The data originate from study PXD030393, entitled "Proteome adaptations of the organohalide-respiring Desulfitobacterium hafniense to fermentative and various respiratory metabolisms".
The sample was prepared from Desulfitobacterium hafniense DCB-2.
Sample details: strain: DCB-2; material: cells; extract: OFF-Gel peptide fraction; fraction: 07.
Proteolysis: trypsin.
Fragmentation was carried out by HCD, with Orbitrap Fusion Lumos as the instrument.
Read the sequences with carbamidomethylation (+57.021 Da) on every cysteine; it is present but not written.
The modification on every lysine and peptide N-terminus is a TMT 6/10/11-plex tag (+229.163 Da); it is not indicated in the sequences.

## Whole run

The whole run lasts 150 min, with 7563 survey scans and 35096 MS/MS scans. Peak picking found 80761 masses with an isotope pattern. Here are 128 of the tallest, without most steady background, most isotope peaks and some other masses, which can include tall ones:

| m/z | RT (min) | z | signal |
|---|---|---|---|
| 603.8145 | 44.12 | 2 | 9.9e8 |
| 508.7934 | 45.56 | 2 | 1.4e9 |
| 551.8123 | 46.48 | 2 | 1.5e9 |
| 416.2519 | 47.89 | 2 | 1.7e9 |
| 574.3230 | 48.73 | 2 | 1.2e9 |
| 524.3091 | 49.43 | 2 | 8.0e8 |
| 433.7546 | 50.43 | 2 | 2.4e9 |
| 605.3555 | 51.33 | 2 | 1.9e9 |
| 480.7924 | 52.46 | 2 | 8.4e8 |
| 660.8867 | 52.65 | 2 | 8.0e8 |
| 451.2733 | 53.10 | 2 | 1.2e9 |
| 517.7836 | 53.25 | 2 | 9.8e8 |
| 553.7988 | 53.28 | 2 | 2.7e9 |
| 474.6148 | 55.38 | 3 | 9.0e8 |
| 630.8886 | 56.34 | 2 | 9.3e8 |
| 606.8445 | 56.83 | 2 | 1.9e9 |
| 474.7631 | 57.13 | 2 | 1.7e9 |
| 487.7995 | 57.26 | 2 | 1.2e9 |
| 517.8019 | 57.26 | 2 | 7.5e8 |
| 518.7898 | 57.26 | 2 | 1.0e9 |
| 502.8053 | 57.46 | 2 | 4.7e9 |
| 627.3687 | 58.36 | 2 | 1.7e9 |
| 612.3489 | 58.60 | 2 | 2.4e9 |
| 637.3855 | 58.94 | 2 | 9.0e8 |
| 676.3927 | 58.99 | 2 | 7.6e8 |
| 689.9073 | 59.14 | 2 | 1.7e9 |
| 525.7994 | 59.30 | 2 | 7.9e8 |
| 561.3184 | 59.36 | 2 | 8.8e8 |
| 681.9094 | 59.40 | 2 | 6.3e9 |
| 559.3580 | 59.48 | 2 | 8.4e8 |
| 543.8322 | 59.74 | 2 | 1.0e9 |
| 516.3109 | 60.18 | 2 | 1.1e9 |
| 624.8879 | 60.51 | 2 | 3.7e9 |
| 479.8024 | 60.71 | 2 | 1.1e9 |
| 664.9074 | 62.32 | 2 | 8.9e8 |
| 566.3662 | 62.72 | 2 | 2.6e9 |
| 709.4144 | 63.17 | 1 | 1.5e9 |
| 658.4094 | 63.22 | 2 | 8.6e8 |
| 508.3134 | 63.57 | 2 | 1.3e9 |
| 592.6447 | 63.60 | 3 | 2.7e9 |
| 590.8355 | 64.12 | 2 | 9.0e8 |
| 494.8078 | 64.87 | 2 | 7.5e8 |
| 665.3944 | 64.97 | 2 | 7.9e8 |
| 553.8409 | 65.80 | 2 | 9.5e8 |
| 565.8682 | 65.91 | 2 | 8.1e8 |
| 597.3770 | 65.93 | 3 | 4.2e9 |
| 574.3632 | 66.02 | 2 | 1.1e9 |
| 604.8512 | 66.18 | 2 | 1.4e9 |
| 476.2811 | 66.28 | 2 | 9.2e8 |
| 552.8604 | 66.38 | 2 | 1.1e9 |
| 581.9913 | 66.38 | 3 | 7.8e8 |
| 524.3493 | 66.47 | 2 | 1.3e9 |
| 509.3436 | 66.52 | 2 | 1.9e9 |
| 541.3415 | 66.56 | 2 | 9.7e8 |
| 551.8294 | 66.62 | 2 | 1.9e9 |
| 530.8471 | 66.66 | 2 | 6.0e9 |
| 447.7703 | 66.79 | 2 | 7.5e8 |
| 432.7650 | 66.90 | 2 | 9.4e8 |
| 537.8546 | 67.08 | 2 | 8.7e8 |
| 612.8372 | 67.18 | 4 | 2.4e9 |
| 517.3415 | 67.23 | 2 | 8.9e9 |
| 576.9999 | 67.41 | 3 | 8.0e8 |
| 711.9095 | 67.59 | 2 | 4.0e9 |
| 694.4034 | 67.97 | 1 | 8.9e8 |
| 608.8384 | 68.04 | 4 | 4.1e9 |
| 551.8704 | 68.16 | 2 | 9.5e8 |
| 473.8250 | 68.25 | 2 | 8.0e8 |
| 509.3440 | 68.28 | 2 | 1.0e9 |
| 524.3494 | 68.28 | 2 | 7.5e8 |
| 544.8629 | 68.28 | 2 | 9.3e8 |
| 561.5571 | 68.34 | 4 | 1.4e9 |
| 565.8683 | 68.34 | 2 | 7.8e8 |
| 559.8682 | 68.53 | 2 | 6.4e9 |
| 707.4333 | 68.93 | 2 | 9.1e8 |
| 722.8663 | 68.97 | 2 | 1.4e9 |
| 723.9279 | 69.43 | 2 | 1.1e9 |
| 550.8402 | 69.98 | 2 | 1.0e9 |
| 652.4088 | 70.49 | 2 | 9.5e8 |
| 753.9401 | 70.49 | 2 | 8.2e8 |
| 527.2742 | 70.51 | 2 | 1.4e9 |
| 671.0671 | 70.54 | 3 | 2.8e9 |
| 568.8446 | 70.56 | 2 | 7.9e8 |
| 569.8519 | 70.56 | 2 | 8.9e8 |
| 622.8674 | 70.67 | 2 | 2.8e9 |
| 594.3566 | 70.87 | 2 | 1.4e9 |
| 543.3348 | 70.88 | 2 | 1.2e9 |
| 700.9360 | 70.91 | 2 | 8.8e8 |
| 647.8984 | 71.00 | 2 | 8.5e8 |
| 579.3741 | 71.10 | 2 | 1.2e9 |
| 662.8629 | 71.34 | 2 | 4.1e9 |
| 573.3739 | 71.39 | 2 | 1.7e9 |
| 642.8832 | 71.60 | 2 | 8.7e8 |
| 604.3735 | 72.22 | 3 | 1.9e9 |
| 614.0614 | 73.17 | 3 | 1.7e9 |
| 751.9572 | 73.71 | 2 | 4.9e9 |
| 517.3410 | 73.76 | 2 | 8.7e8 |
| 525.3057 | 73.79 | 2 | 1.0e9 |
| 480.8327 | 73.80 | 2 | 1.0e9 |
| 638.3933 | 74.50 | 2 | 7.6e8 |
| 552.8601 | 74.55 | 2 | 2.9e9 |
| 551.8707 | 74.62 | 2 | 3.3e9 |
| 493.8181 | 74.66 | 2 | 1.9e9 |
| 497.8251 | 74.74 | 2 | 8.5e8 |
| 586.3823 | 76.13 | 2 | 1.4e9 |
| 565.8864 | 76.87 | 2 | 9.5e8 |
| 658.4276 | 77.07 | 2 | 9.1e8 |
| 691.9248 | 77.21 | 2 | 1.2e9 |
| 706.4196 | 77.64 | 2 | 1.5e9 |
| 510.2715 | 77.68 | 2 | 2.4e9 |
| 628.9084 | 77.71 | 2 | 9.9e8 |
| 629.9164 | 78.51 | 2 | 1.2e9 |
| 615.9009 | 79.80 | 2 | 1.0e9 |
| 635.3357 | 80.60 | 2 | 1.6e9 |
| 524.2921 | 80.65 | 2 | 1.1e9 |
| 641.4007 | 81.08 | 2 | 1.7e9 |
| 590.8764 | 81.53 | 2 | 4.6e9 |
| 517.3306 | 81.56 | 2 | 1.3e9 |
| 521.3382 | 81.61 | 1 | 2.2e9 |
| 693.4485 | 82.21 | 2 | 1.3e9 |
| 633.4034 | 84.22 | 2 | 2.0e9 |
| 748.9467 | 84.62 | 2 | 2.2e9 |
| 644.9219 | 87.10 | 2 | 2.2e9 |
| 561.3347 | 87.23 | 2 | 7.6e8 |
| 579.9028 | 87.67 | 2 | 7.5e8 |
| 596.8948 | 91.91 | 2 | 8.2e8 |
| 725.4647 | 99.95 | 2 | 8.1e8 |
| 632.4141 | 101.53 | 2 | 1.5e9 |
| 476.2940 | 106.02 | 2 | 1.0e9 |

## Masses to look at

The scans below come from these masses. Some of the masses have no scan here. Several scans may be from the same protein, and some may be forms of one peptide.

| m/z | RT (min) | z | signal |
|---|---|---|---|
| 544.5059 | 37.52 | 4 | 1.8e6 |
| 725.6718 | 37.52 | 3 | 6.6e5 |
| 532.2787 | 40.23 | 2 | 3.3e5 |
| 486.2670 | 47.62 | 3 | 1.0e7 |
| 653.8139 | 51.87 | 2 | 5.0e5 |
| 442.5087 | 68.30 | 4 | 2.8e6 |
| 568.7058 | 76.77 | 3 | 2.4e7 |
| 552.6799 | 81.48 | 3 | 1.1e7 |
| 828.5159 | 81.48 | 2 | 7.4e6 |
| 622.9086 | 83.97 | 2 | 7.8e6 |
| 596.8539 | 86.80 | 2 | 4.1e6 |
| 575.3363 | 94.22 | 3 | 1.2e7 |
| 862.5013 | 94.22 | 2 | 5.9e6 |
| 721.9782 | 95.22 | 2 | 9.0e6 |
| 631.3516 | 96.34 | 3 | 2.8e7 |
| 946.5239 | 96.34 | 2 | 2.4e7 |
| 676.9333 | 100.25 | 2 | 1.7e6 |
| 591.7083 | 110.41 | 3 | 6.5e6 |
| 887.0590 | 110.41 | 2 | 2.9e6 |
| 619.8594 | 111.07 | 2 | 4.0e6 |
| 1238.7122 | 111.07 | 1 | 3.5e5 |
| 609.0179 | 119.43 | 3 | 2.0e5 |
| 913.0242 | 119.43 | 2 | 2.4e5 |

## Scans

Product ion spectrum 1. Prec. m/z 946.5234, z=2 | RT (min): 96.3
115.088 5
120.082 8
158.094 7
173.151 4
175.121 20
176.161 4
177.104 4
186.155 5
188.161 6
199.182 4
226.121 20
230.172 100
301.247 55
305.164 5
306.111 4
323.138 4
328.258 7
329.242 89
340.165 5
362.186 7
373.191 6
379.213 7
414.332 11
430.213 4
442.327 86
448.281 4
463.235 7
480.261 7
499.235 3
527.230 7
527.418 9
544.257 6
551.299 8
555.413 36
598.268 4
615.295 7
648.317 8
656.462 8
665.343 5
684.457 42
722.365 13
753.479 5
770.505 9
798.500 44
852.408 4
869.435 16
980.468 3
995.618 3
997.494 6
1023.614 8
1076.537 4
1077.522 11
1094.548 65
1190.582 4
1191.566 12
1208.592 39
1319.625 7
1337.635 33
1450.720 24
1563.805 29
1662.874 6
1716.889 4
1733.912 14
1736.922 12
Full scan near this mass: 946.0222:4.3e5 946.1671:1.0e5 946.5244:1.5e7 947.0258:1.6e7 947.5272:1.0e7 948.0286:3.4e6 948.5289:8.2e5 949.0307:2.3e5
Assigned peaks:
mz,ion
230.172,whole tag
329.242,b1
442.327,b2
1094.548,y10
301.247,a1
798.500,b5
684.457,b4
1208.592,y11
555.413,b3
1337.635,y12
1563.805,y14
1450.720,y13
226.121,int PQ
175.121,y1
869.435,y8
722.365,y7
1191.566,y11-NH3
1077.522,y10-NH3
414.332,a2
527.418,a3
770.505,a5
120.082,F immonium
656.462,a4
551.299,y5
648.317,y6-NH3
1023.614,b7
480.261,y4
379.213,y3
158.094,y1-NH3
362.186,y3-NH3
463.235,y4-NH3
1319.625,y12-H2O
615.295,int PQFGNA
997.494,y9
373.191,int PQF
544.257,int PQFGN
305.164,y2-NH3
340.165,int NPQ
665.343,y6
430.213,int PQFG
852.408,y8-NH3
1190.582,y11-H2O
1076.537,y10-H2O
980.468,y9-NH3
995.618,a7
Possible peptides:
1. VLIENPQFGNATGFR, probability 0.99

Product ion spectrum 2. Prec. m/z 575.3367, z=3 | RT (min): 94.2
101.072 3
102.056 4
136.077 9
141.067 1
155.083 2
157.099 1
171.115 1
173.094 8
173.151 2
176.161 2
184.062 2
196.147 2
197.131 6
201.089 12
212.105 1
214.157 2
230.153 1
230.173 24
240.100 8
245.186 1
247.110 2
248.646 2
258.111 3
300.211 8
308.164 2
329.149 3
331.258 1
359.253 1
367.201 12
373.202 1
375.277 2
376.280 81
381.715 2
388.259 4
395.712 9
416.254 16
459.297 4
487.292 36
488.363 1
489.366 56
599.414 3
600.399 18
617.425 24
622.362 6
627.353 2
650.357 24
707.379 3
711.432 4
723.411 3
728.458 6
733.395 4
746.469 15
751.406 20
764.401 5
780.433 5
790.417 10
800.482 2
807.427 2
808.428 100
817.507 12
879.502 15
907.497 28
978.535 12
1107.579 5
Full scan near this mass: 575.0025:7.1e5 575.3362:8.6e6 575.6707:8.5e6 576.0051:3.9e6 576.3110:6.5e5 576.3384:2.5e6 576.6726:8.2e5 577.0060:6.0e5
Assigned peaks:
mz,ion
808.428,b5
376.280,y1
489.366,y2
487.292,b2
907.497,b6
230.173,whole tag
617.425,y3
650.357,b3
751.406,b4
600.399,y3-NH3
416.254,b1
746.469,y4
879.502,a6
201.089,int AE
978.535,b7
817.507,y5
790.417,b5-H2O
136.077,Y immonium
173.094,int AE-CO
240.100,int EQ-H2O
728.458,y4-H2O
622.362,a3
1107.579,b8
780.433,a5
102.056,E immonium
388.259,a1
459.297,a2
733.395,b4-H2O
101.072,Q immonium
723.411,a4
329.149,int AEQ
258.111,int EQ
599.414,y3-H2O
800.482,y5-NH3
359.253,y1-NH3
157.099,int GV
245.186,y2(2+)
171.115,int VA
Possible peptides:
1. WAYTGVAEQLK, probability 0.99

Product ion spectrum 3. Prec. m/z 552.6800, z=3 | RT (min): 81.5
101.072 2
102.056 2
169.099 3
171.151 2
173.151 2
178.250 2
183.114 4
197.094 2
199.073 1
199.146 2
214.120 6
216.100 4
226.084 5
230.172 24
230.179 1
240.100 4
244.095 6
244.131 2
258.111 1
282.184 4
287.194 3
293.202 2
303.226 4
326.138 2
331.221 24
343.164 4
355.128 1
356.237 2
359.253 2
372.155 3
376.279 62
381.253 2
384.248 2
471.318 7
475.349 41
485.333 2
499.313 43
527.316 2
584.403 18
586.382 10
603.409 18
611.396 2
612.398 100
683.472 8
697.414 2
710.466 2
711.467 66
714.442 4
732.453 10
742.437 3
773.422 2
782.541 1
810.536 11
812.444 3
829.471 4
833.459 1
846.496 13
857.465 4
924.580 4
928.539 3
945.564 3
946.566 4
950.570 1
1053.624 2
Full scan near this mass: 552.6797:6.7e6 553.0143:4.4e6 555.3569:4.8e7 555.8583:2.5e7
Assigned peaks:
mz,ion
612.398,b4
711.467,b5
376.279,y1
499.313,b3
475.349,y2
230.172,whole tag
331.221,b1
584.403,a4
603.409,y3
846.496,y5
810.536,b6
732.453,y4
586.382,y3-NH3
683.472,a5
471.318,a3
244.095,int NE
214.120,int VN
226.084,int NE-H2O
303.226,a1
343.164,int VNE
829.471,y5-NH3
714.442,y4-H2O
216.100,int NE-CO
240.100,int EQ-H2O
282.184,int PAL
924.580,b7
169.099,int PA
928.539,y6-NH3
945.564,y6
372.155,int NEQ
171.151,int VV-CO
102.056,E immonium
381.253,int PALV
101.072,Q immonium
1053.624,b8
359.253,y1-NH3
199.146,int VV
258.111,int EQ
782.541,a6
Possible peptides:
1. TPALVVNEQVK, probability 0.99

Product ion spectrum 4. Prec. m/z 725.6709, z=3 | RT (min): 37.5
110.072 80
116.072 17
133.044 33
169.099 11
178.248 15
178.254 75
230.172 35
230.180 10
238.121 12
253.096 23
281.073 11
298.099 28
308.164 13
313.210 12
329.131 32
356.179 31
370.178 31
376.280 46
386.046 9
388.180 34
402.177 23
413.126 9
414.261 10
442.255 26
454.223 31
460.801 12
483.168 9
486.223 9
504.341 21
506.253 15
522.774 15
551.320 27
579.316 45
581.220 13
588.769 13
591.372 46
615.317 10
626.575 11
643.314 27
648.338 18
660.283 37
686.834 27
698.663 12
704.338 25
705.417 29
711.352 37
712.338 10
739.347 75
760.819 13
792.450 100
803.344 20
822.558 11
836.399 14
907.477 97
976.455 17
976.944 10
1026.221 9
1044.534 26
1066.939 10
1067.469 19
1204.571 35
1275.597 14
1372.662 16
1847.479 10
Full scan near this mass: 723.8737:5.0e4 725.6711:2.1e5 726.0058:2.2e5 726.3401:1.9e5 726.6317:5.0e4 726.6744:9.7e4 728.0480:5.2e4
Assigned peaks:
mz,ion
792.450,y5
907.477,y6
110.072,H immonium
739.347,b4-CH4SO
376.280,y1
591.372,y3
579.316,b3-CH4SO
230.172,whole tag
1204.571,y8
133.044,C(cam) immonium
329.131,int CPA
705.417,y4
298.099,int HC
643.314,b3
686.834,y10(2+)
442.255,b2-CH4SO
1044.534,y7
704.338,precursor-CH4SO(3+)
253.096,int HD
402.177,b4(2+)
504.341,y2
803.344,b4
1067.469,b7-CH4SO
1372.662,y10
506.253,b2
522.774,y7(2+)
836.399,b5-CH4SO
581.220,int PACHD
169.099,int PA
615.317,a3
486.223,b6(2+)
413.126,int CHD
Possible peptides:
1. M(+15.99)EHCPACHDSNSQK, probability 0.99

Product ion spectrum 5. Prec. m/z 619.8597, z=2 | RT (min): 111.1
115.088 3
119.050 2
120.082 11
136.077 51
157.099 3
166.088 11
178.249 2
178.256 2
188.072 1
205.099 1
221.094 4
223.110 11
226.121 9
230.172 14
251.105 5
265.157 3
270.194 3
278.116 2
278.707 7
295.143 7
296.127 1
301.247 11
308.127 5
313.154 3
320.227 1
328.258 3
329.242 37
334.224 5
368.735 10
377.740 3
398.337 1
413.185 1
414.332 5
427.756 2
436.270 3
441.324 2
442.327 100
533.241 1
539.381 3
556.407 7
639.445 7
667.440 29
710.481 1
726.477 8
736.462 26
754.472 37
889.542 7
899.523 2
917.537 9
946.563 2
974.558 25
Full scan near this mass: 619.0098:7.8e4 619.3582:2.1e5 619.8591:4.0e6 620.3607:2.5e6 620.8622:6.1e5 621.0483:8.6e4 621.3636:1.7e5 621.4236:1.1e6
Assigned peaks:
mz,ion
442.327,b2
136.077,Y immonium
329.242,b1
754.472,b5
667.440,b4
736.462,b5-H2O
974.558,b7
230.172,whole tag
223.110,int SY-CO
301.247,a1
120.082,F immonium
166.088,y1
226.121,int PQ
917.537,b6
726.477,a5
295.143,int PQS-H2O
889.542,a6
639.445,a4
414.332,a2
251.105,int SY
308.127,int SYG
221.094,int YG
313.154,int PQS
539.381,b3
265.157,y2
157.099,int GV
899.523,b6-H2O
946.563,a7
533.241,int PQSYG
Possible peptides:
1. VLPQSYGVF, probability 0.99

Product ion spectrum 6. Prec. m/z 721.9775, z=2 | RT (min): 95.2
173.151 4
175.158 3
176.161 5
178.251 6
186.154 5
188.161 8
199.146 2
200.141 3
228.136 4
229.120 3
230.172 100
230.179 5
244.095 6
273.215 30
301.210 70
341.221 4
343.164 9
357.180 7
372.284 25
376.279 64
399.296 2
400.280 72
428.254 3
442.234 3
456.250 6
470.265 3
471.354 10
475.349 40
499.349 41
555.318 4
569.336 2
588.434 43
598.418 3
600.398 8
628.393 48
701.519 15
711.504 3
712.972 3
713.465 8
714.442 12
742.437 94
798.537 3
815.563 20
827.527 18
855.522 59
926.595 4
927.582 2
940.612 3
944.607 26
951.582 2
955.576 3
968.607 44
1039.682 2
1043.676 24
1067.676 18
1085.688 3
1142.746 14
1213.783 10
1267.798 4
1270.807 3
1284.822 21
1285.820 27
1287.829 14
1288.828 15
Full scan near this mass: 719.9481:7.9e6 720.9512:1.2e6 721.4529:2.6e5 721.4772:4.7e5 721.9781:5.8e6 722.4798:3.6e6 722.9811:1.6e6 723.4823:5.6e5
Assigned peaks:
mz,ion
230.172,whole tag
742.437,b5
400.280,b2
301.210,b1
376.279,y1
855.522,b6
628.393,b4
968.607,b7
588.434,y3
499.349,b3
475.349,y2
273.215,a1
944.607,y6
372.284,a2
1043.676,y7
815.563,y5
1067.676,b8
827.527,a6
701.519,y4
1142.746,y8
714.442,a5
471.354,a3
343.164,int VEN
713.465,precursor-NH3(2+)
600.398,a4
357.180,int ENI
244.095,int EN
456.250,int VENI
926.595,y6-H2O
341.221,int NIL
228.136,int NI
200.141,int NI-CO
442.234,int VVEN
940.612,a7
470.265,int ENIL
229.120,int VE
712.972,precursor-H2O(2+)
798.537,y5-NH3
927.582,y6-NH3
951.582,b7-NH3
199.146,int VV
1039.682,a8
Possible peptides:
1. AVVENILVK, probability 0.99

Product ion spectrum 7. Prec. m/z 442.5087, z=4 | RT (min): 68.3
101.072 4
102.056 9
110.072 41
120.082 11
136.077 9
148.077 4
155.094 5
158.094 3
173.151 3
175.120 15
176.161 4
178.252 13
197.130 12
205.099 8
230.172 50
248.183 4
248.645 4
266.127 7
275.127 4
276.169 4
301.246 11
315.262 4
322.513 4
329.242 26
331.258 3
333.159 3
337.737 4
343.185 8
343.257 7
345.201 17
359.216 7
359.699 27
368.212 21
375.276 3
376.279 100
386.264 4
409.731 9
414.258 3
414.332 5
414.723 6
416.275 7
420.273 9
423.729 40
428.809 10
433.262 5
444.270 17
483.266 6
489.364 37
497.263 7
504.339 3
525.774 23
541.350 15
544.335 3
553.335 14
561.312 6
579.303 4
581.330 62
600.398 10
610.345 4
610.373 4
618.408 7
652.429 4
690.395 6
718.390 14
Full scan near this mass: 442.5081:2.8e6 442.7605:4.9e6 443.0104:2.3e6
Assigned peaks:
mz,ion
376.279,y1
581.330,b3
230.172,whole tag
110.072,H immonium
423.729,b5(2+)
489.364,y2
359.699,b4(2+)
525.774,b7(2+)
345.201,b1
444.270,b2
718.390,b4
553.335,a3
120.082,F immonium
600.398,y3-H2O
102.056,E immonium
205.099,int FG
416.275,a2
618.408,y3
497.263,b6(2+)
266.127,int HQ
414.723,b5-H2O(2+)
690.395,a4
275.127,int HH
101.072,Q immonium
333.159,int QFG
Possible peptides:
1. DVHHQFGVELK, probability 0.99

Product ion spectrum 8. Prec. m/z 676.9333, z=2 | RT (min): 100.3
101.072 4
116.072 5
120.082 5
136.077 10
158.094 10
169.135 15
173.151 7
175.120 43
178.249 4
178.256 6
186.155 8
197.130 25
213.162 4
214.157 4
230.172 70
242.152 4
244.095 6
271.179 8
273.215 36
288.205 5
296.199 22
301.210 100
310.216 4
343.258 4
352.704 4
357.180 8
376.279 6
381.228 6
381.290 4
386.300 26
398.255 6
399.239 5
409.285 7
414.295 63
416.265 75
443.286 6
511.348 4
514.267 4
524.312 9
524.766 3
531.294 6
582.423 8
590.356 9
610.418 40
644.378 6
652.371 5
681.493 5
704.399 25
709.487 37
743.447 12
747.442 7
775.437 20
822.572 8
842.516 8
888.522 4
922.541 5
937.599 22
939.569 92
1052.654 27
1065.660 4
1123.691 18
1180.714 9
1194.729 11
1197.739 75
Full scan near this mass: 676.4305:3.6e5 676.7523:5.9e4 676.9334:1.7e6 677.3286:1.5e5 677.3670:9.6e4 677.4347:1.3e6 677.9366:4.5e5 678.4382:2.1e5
Assigned peaks:
mz,ion
301.210,b1
939.569,y8
416.265,y3
230.172,whole tag
414.295,b2
175.120,y1
610.418,b4
709.487,b5
273.215,a1
1052.654,y9
386.300,a2
197.130,int PV
296.199,int PVV
937.599,b7
169.135,int PV-CO
743.447,y6
158.094,y1-NH3
524.312,int PVVID
822.572,b6
842.516,y7
582.423,a4
357.180,int IDQ
271.179,y2-NH3
409.285,int LPVV
644.378,y5
398.255,y3-H2O
531.294,y4
244.095,int DQ
399.239,y3-NH3
288.205,y2
922.541,y8-NH3
652.371,int PVVIDQ
681.493,a5
214.157,int QL-CO
310.216,int LPV
514.267,y4-NH3
101.072,Q immonium
242.152,int QL
511.348,b3
1065.660,b8
213.162,int VI
Possible peptides:
1. ALPVVIDQLR, probability 0.99

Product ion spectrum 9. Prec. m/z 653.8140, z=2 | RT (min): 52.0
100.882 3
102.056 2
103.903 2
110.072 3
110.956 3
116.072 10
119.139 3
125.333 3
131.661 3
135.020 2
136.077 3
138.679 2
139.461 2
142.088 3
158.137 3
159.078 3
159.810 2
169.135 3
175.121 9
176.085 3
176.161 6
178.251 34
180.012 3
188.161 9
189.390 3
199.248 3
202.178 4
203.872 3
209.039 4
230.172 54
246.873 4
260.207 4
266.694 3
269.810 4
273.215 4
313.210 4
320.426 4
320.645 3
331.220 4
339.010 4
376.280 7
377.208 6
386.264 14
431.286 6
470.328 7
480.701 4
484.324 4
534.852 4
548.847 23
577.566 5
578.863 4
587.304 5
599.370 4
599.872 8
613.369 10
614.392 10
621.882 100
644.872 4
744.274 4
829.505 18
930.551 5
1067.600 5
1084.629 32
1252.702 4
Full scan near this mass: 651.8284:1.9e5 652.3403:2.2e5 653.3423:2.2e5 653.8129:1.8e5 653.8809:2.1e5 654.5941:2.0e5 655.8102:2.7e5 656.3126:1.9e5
Assigned peaks: no assignments
Possible peptides: unidentified

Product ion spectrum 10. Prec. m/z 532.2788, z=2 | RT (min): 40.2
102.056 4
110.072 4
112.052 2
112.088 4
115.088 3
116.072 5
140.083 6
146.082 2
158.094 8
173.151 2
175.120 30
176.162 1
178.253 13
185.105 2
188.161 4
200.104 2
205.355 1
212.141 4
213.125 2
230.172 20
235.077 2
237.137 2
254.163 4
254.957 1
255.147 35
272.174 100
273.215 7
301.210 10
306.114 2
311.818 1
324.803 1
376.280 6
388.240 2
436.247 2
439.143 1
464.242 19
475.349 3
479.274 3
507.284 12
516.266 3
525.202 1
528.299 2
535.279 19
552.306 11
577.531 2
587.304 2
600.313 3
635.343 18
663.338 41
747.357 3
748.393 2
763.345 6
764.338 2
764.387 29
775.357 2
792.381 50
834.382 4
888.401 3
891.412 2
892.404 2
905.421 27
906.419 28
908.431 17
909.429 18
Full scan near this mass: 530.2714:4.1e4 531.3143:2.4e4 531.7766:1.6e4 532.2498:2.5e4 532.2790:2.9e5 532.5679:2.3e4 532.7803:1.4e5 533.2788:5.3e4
Assigned peaks:
mz,ion
272.174,y2
792.381,b5
663.338,b4
255.147,y2-NH3
175.120,y1
764.387,a5
230.172,whole tag
464.242,b2
535.279,b3
635.343,a4
507.284,a3
301.210,b1
158.094,y1-NH3
273.215,a1
763.345,y6
102.056,E immonium
254.163,y2-H2O
112.088,R-NH3 immonium
600.313,y5
235.077,int M(+31.99)A
775.357,b5-NH3
436.247,a2
200.104,int AQ
Possible peptides:
1. AM(+31.99)AQEPR, probability 0.90

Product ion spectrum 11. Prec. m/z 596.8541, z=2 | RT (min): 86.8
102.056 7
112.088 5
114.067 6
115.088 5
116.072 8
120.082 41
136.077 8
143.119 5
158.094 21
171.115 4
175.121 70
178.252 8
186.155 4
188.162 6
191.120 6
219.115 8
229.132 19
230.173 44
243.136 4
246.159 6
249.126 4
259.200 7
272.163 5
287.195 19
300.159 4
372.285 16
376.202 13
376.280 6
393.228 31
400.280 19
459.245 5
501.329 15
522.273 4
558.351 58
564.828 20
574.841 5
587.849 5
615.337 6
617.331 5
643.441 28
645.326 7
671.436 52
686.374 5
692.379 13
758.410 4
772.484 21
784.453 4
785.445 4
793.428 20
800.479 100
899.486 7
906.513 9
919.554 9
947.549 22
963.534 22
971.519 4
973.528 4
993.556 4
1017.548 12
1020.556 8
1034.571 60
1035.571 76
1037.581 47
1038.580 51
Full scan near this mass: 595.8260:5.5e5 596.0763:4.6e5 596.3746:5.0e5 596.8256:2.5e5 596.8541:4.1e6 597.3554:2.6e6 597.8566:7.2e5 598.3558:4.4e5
Assigned peaks:
mz,ion
800.479,b6
175.121,y1
558.351,b4
671.436,b5
230.173,whole tag
120.082,F immonium
393.228,y3
643.441,a5
947.549,b7
158.094,y1-NH3
772.484,a6
793.428,y7
229.132,y2-NH3
400.280,b2
287.195,b1
372.285,a2
501.329,b3
376.202,y3-NH3
692.379,y6
919.554,a7
906.513,y8
219.115,int FA
102.056,E immonium
259.200,a1
246.159,y2
191.120,int FA-CO
272.163,int LTG
112.088,R-NH3 immonium
143.119,int GL-CO
587.849,precursor-H2O(2+)
300.159,int GLE
243.136,int LE
522.273,y4
171.115,int GL
Possible peptides:
1. GLTGLEFAR, probability 0.99

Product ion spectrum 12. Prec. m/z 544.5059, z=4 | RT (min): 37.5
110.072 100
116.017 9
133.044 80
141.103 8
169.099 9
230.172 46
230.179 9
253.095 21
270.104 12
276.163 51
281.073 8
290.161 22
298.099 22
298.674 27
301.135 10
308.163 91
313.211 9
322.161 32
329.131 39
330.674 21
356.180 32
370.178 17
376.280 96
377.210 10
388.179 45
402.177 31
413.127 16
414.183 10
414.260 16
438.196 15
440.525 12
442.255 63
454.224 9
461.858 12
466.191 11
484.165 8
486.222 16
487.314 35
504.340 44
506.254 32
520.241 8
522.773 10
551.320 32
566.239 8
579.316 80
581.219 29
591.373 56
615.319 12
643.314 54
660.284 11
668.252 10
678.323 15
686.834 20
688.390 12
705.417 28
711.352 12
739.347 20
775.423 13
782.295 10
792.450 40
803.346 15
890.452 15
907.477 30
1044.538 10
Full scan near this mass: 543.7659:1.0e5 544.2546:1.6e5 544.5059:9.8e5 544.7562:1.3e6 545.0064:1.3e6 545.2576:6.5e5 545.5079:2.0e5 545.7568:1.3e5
Same neutral mass as scan 4, at another charge and at about the same time. Shared peaks include that scan's y2, y3, y4, y5, y6, y7, y7(2+) and y10(2+).
Assigned peaks:
mz,ion
110.072,H immonium
376.280,y1
579.316,b3-CH4SO
133.044,C(cam) immonium
442.255,b2-CH4SO
591.373,y3
643.314,b3
230.172,whole tag
504.340,y2
792.450,y5
329.131,int CPA
487.314,y2-NH3
322.161,b3(2+)
506.254,b2
402.177,b4(2+)
907.477,y6
581.219,int PACHD
705.417,y4
298.099,int HC
253.095,int HD
739.347,b4-CH4SO
686.834,y10(2+)
413.127,int CHD
486.222,b6(2+)
803.346,b4
890.452,y6-NH3
678.323,y10-NH3(2+)
775.423,y5-NH3
270.104,int HC-CO
615.319,a3
688.390,y4-NH3
461.858,b9(3+)
466.191,int HCPA
1044.538,y7
522.773,y7(2+)
668.252,int PACHDS
377.210,b1
169.099,int PA
566.239,b7(2+)
484.165,int ACHD
141.103,int PA-CO
Possible peptides:
1. M(+15.99)EHCPACHDSNSQK, probability 0.99

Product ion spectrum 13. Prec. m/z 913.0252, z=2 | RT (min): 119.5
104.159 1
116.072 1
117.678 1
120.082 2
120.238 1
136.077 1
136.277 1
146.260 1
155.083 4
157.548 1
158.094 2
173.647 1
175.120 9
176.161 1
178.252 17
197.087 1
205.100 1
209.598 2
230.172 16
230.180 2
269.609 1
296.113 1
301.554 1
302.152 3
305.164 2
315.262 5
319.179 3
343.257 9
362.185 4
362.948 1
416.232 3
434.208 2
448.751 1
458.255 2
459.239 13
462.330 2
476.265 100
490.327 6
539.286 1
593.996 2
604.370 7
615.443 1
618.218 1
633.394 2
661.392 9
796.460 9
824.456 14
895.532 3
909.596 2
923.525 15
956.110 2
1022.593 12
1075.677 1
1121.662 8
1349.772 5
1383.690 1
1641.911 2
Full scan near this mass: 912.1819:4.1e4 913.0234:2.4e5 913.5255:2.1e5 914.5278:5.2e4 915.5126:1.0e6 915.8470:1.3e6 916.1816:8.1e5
Assigned peaks:
mz,ion
476.265,y4
230.172,whole tag
923.525,b6
824.456,b5
459.239,y4-NH3
1022.593,b7
343.257,b1
796.460,a5
661.392,b4
175.120,y1
1121.662,b8
604.370,b3
490.327,b2
315.262,a1
1349.772,b10
155.083,int PG
362.185,y3-NH3
302.152,int PGF
895.532,a6
305.164,y2-NH3
120.082,F immonium
158.094,y1-NH3
458.255,y4-H2O
633.394,a4
462.330,a2
434.208,int NGYV
205.100,int GF
136.077,Y immonium
Possible peptides:
1. LFNGYVVVIDPGFR, probability 0.99

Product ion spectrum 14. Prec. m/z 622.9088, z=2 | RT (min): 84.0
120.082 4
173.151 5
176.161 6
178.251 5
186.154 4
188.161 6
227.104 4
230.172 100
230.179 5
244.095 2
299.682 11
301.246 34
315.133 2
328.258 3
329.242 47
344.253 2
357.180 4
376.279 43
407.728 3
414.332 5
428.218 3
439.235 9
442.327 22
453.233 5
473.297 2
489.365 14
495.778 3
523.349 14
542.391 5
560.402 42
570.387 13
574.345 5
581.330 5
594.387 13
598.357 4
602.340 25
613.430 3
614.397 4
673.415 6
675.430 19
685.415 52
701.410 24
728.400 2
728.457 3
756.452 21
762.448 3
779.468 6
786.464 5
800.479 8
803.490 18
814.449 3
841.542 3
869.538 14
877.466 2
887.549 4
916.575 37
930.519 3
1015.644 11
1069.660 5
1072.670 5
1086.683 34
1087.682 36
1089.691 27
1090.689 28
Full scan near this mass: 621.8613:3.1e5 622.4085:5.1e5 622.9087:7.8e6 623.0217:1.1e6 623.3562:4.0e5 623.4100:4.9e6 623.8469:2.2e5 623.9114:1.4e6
Assigned peaks:
mz,ion
230.172,whole tag
685.415,b4
329.242,b1
376.279,y1
560.402,y3
916.575,y6
301.246,a1
442.327,b2
756.452,b5
675.430,y4
803.490,y5
869.538,b6
489.365,y2
570.387,b3
786.464,y5-NH3
414.332,a2
542.391,a3
614.397,precursor-NH3(2+)
357.180,int LQD
841.542,a6
728.457,a5
428.218,int LQDA
315.133,int QDA
244.095,int QD
Possible peptides:
1. VLQDALK, probability 0.99

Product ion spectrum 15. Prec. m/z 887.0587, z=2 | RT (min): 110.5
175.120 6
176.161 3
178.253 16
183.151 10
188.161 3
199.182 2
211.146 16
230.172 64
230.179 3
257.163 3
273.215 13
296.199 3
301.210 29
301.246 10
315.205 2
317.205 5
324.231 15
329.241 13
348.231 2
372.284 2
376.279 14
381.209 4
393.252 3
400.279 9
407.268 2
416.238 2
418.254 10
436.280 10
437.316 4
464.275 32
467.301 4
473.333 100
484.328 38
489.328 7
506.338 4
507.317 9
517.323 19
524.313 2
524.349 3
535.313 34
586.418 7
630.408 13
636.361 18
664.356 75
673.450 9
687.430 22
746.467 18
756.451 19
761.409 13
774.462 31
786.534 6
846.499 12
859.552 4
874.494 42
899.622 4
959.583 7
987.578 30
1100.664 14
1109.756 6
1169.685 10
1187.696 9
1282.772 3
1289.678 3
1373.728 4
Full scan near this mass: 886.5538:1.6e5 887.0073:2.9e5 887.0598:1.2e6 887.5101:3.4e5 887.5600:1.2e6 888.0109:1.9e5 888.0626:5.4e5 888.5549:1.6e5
Assigned peaks:
mz,ion
473.333,y2
664.356,b4
230.172,whole tag
874.494,b6
535.313,b3
464.275,b2
987.578,b7
301.210,b1
636.361,a4
211.146,int PL
324.231,int PLL
1100.664,b8
376.279,y1
273.215,a1
761.409,b5
846.499,a6
1169.685,b9-H2O
436.280,a2
183.151,int PL-CO
1187.696,b9
673.450,y4
507.317,a3
959.583,a7
586.418,y3
1109.756,y8
786.534,y5
437.316,int PLLI
899.622,y6
1282.772,b10-H2O
524.349,int PLLIS
Possible peptides:
1. AYAEPLLISIPK, probability 0.99

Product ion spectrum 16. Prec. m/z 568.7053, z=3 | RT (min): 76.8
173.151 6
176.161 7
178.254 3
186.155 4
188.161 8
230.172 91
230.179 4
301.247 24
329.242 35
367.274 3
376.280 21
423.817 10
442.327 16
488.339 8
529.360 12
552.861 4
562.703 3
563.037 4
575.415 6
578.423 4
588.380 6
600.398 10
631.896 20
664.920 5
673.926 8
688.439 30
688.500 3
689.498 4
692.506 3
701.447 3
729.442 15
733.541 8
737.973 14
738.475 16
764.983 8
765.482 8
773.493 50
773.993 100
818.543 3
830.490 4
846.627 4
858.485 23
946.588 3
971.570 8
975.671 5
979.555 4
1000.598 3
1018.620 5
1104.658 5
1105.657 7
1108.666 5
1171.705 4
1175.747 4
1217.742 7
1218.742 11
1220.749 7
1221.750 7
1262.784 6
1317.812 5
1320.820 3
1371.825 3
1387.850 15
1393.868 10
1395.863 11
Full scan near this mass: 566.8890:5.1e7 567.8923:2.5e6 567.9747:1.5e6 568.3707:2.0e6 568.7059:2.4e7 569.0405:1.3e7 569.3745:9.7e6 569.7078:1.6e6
Assigned peaks:
mz,ion
230.172,whole tag
329.242,b1
688.439,y8(2+)
301.247,a1
858.485,b6
376.280,y1
631.896,y7(2+)
442.327,b2
729.442,b5
529.360,b3
423.817,y3(2+)
600.398,b4
733.541,y2
971.570,b7
488.339,y4(2+)
588.380,y6(2+)
1262.784,y7
664.920,b8(2+)
975.671,y4
563.037,precursor-NH3(3+)
846.627,y3
1175.747,y6
830.490,a6
552.861,y5(2+)
701.447,a5
562.703,precursor-H2O(3+)
367.274,y2(2+)
Possible peptides:
1. VLSAEEIKK, probability 0.99

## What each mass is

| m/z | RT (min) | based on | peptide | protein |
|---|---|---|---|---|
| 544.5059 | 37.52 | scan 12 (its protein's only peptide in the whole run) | M(+15.99)EHCPACHDSNSQK | CsoR family transcriptional regulator (B8FRI4) (rests on one peptide) |
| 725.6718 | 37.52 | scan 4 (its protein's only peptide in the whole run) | M(+15.99)EHCPACHDSNSQK | CsoR family transcriptional regulator (B8FRI4) (rests on one peptide) |
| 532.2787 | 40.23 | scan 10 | AM(+31.99)AQEPR | ABC transporter related (B8G1L8) |
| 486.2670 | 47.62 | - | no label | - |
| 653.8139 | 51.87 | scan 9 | no label | - |
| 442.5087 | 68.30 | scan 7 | DVHHQFGVELK | murB |
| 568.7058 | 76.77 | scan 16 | VLSAEEIKK | Redox-active disulfide protein 2 (B8G163) |
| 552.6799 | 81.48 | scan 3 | TPALVVNEQVK | Redox-active disulfide protein 2 (B8G163) |
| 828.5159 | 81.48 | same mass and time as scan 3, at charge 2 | TPALVVNEQVK | Redox-active disulfide protein 2 (B8G163) |
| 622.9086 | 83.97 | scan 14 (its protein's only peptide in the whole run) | VLQDALK | HicB-like antitoxin of toxin-antitoxin system domain-containing protein (B8FNX8) (rests on one peptide) |
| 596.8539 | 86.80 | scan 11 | GLTGLEFAR | murB |
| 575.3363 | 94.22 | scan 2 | WAYTGVAEQLK | Uncharacterized protein (B8G2E8) |
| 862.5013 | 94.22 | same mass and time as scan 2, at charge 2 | WAYTGVAEQLK | Uncharacterized protein (B8G2E8) |
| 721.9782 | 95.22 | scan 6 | AVVENILVK | ABC transporter related (B8G1L8) |
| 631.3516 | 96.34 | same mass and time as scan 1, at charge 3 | VLIENPQFGNATGFR | Uncharacterized protein (B8G2E8) |
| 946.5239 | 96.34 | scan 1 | VLIENPQFGNATGFR | Uncharacterized protein (B8G2E8) |
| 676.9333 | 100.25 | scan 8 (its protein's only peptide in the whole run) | ALPVVIDQLR | Polysaccharide deacetylase (B8FYW2) (rests on one peptide) |
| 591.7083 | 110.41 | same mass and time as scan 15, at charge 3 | AYAEPLLISIPK | Phosphoribulokinase/uridine kinase (B8G016) |
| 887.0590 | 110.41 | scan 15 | AYAEPLLISIPK | Phosphoribulokinase/uridine kinase (B8G016) |
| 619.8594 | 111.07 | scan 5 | VLPQSYGVF | Uncharacterized protein (B8G2E8) |
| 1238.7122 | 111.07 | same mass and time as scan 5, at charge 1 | VLPQSYGVF | Uncharacterized protein (B8G2E8) |
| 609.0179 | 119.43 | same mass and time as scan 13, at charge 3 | LFNGYVVVIDPGFR | Uncharacterized protein (B8G2E8) |
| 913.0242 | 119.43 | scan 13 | LFNGYVVVIDPGFR | Uncharacterized protein (B8G2E8) |

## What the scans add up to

- Scans 1, 2, 5 and 13: 4 peptides of Uncharacterized protein (Dhaf_3280, B8G2E8). These scans cover residues 173-181, 197-210, 237-247 and 337-351 of its 369 residues.
- Scans 3 and 16: 2 peptides of Redox-active disulfide protein 2 (Dhaf_1221, B8G163). These scans cover residues 50-60 and 65-73 of its 76 residues.
- Scans 6 and 10: 2 peptides of ABC transporter related (Dhaf_3252, B8G1L8). These scans cover residues 118-126 and 153-159 of its 259 residues.
- Scans 7 and 11: 2 peptides of UDP-N-acetylenolpyruvoylglucosamine reductase (murB, B8FT55). These scans cover residues 109-117 and 274-284 of its 293 residues.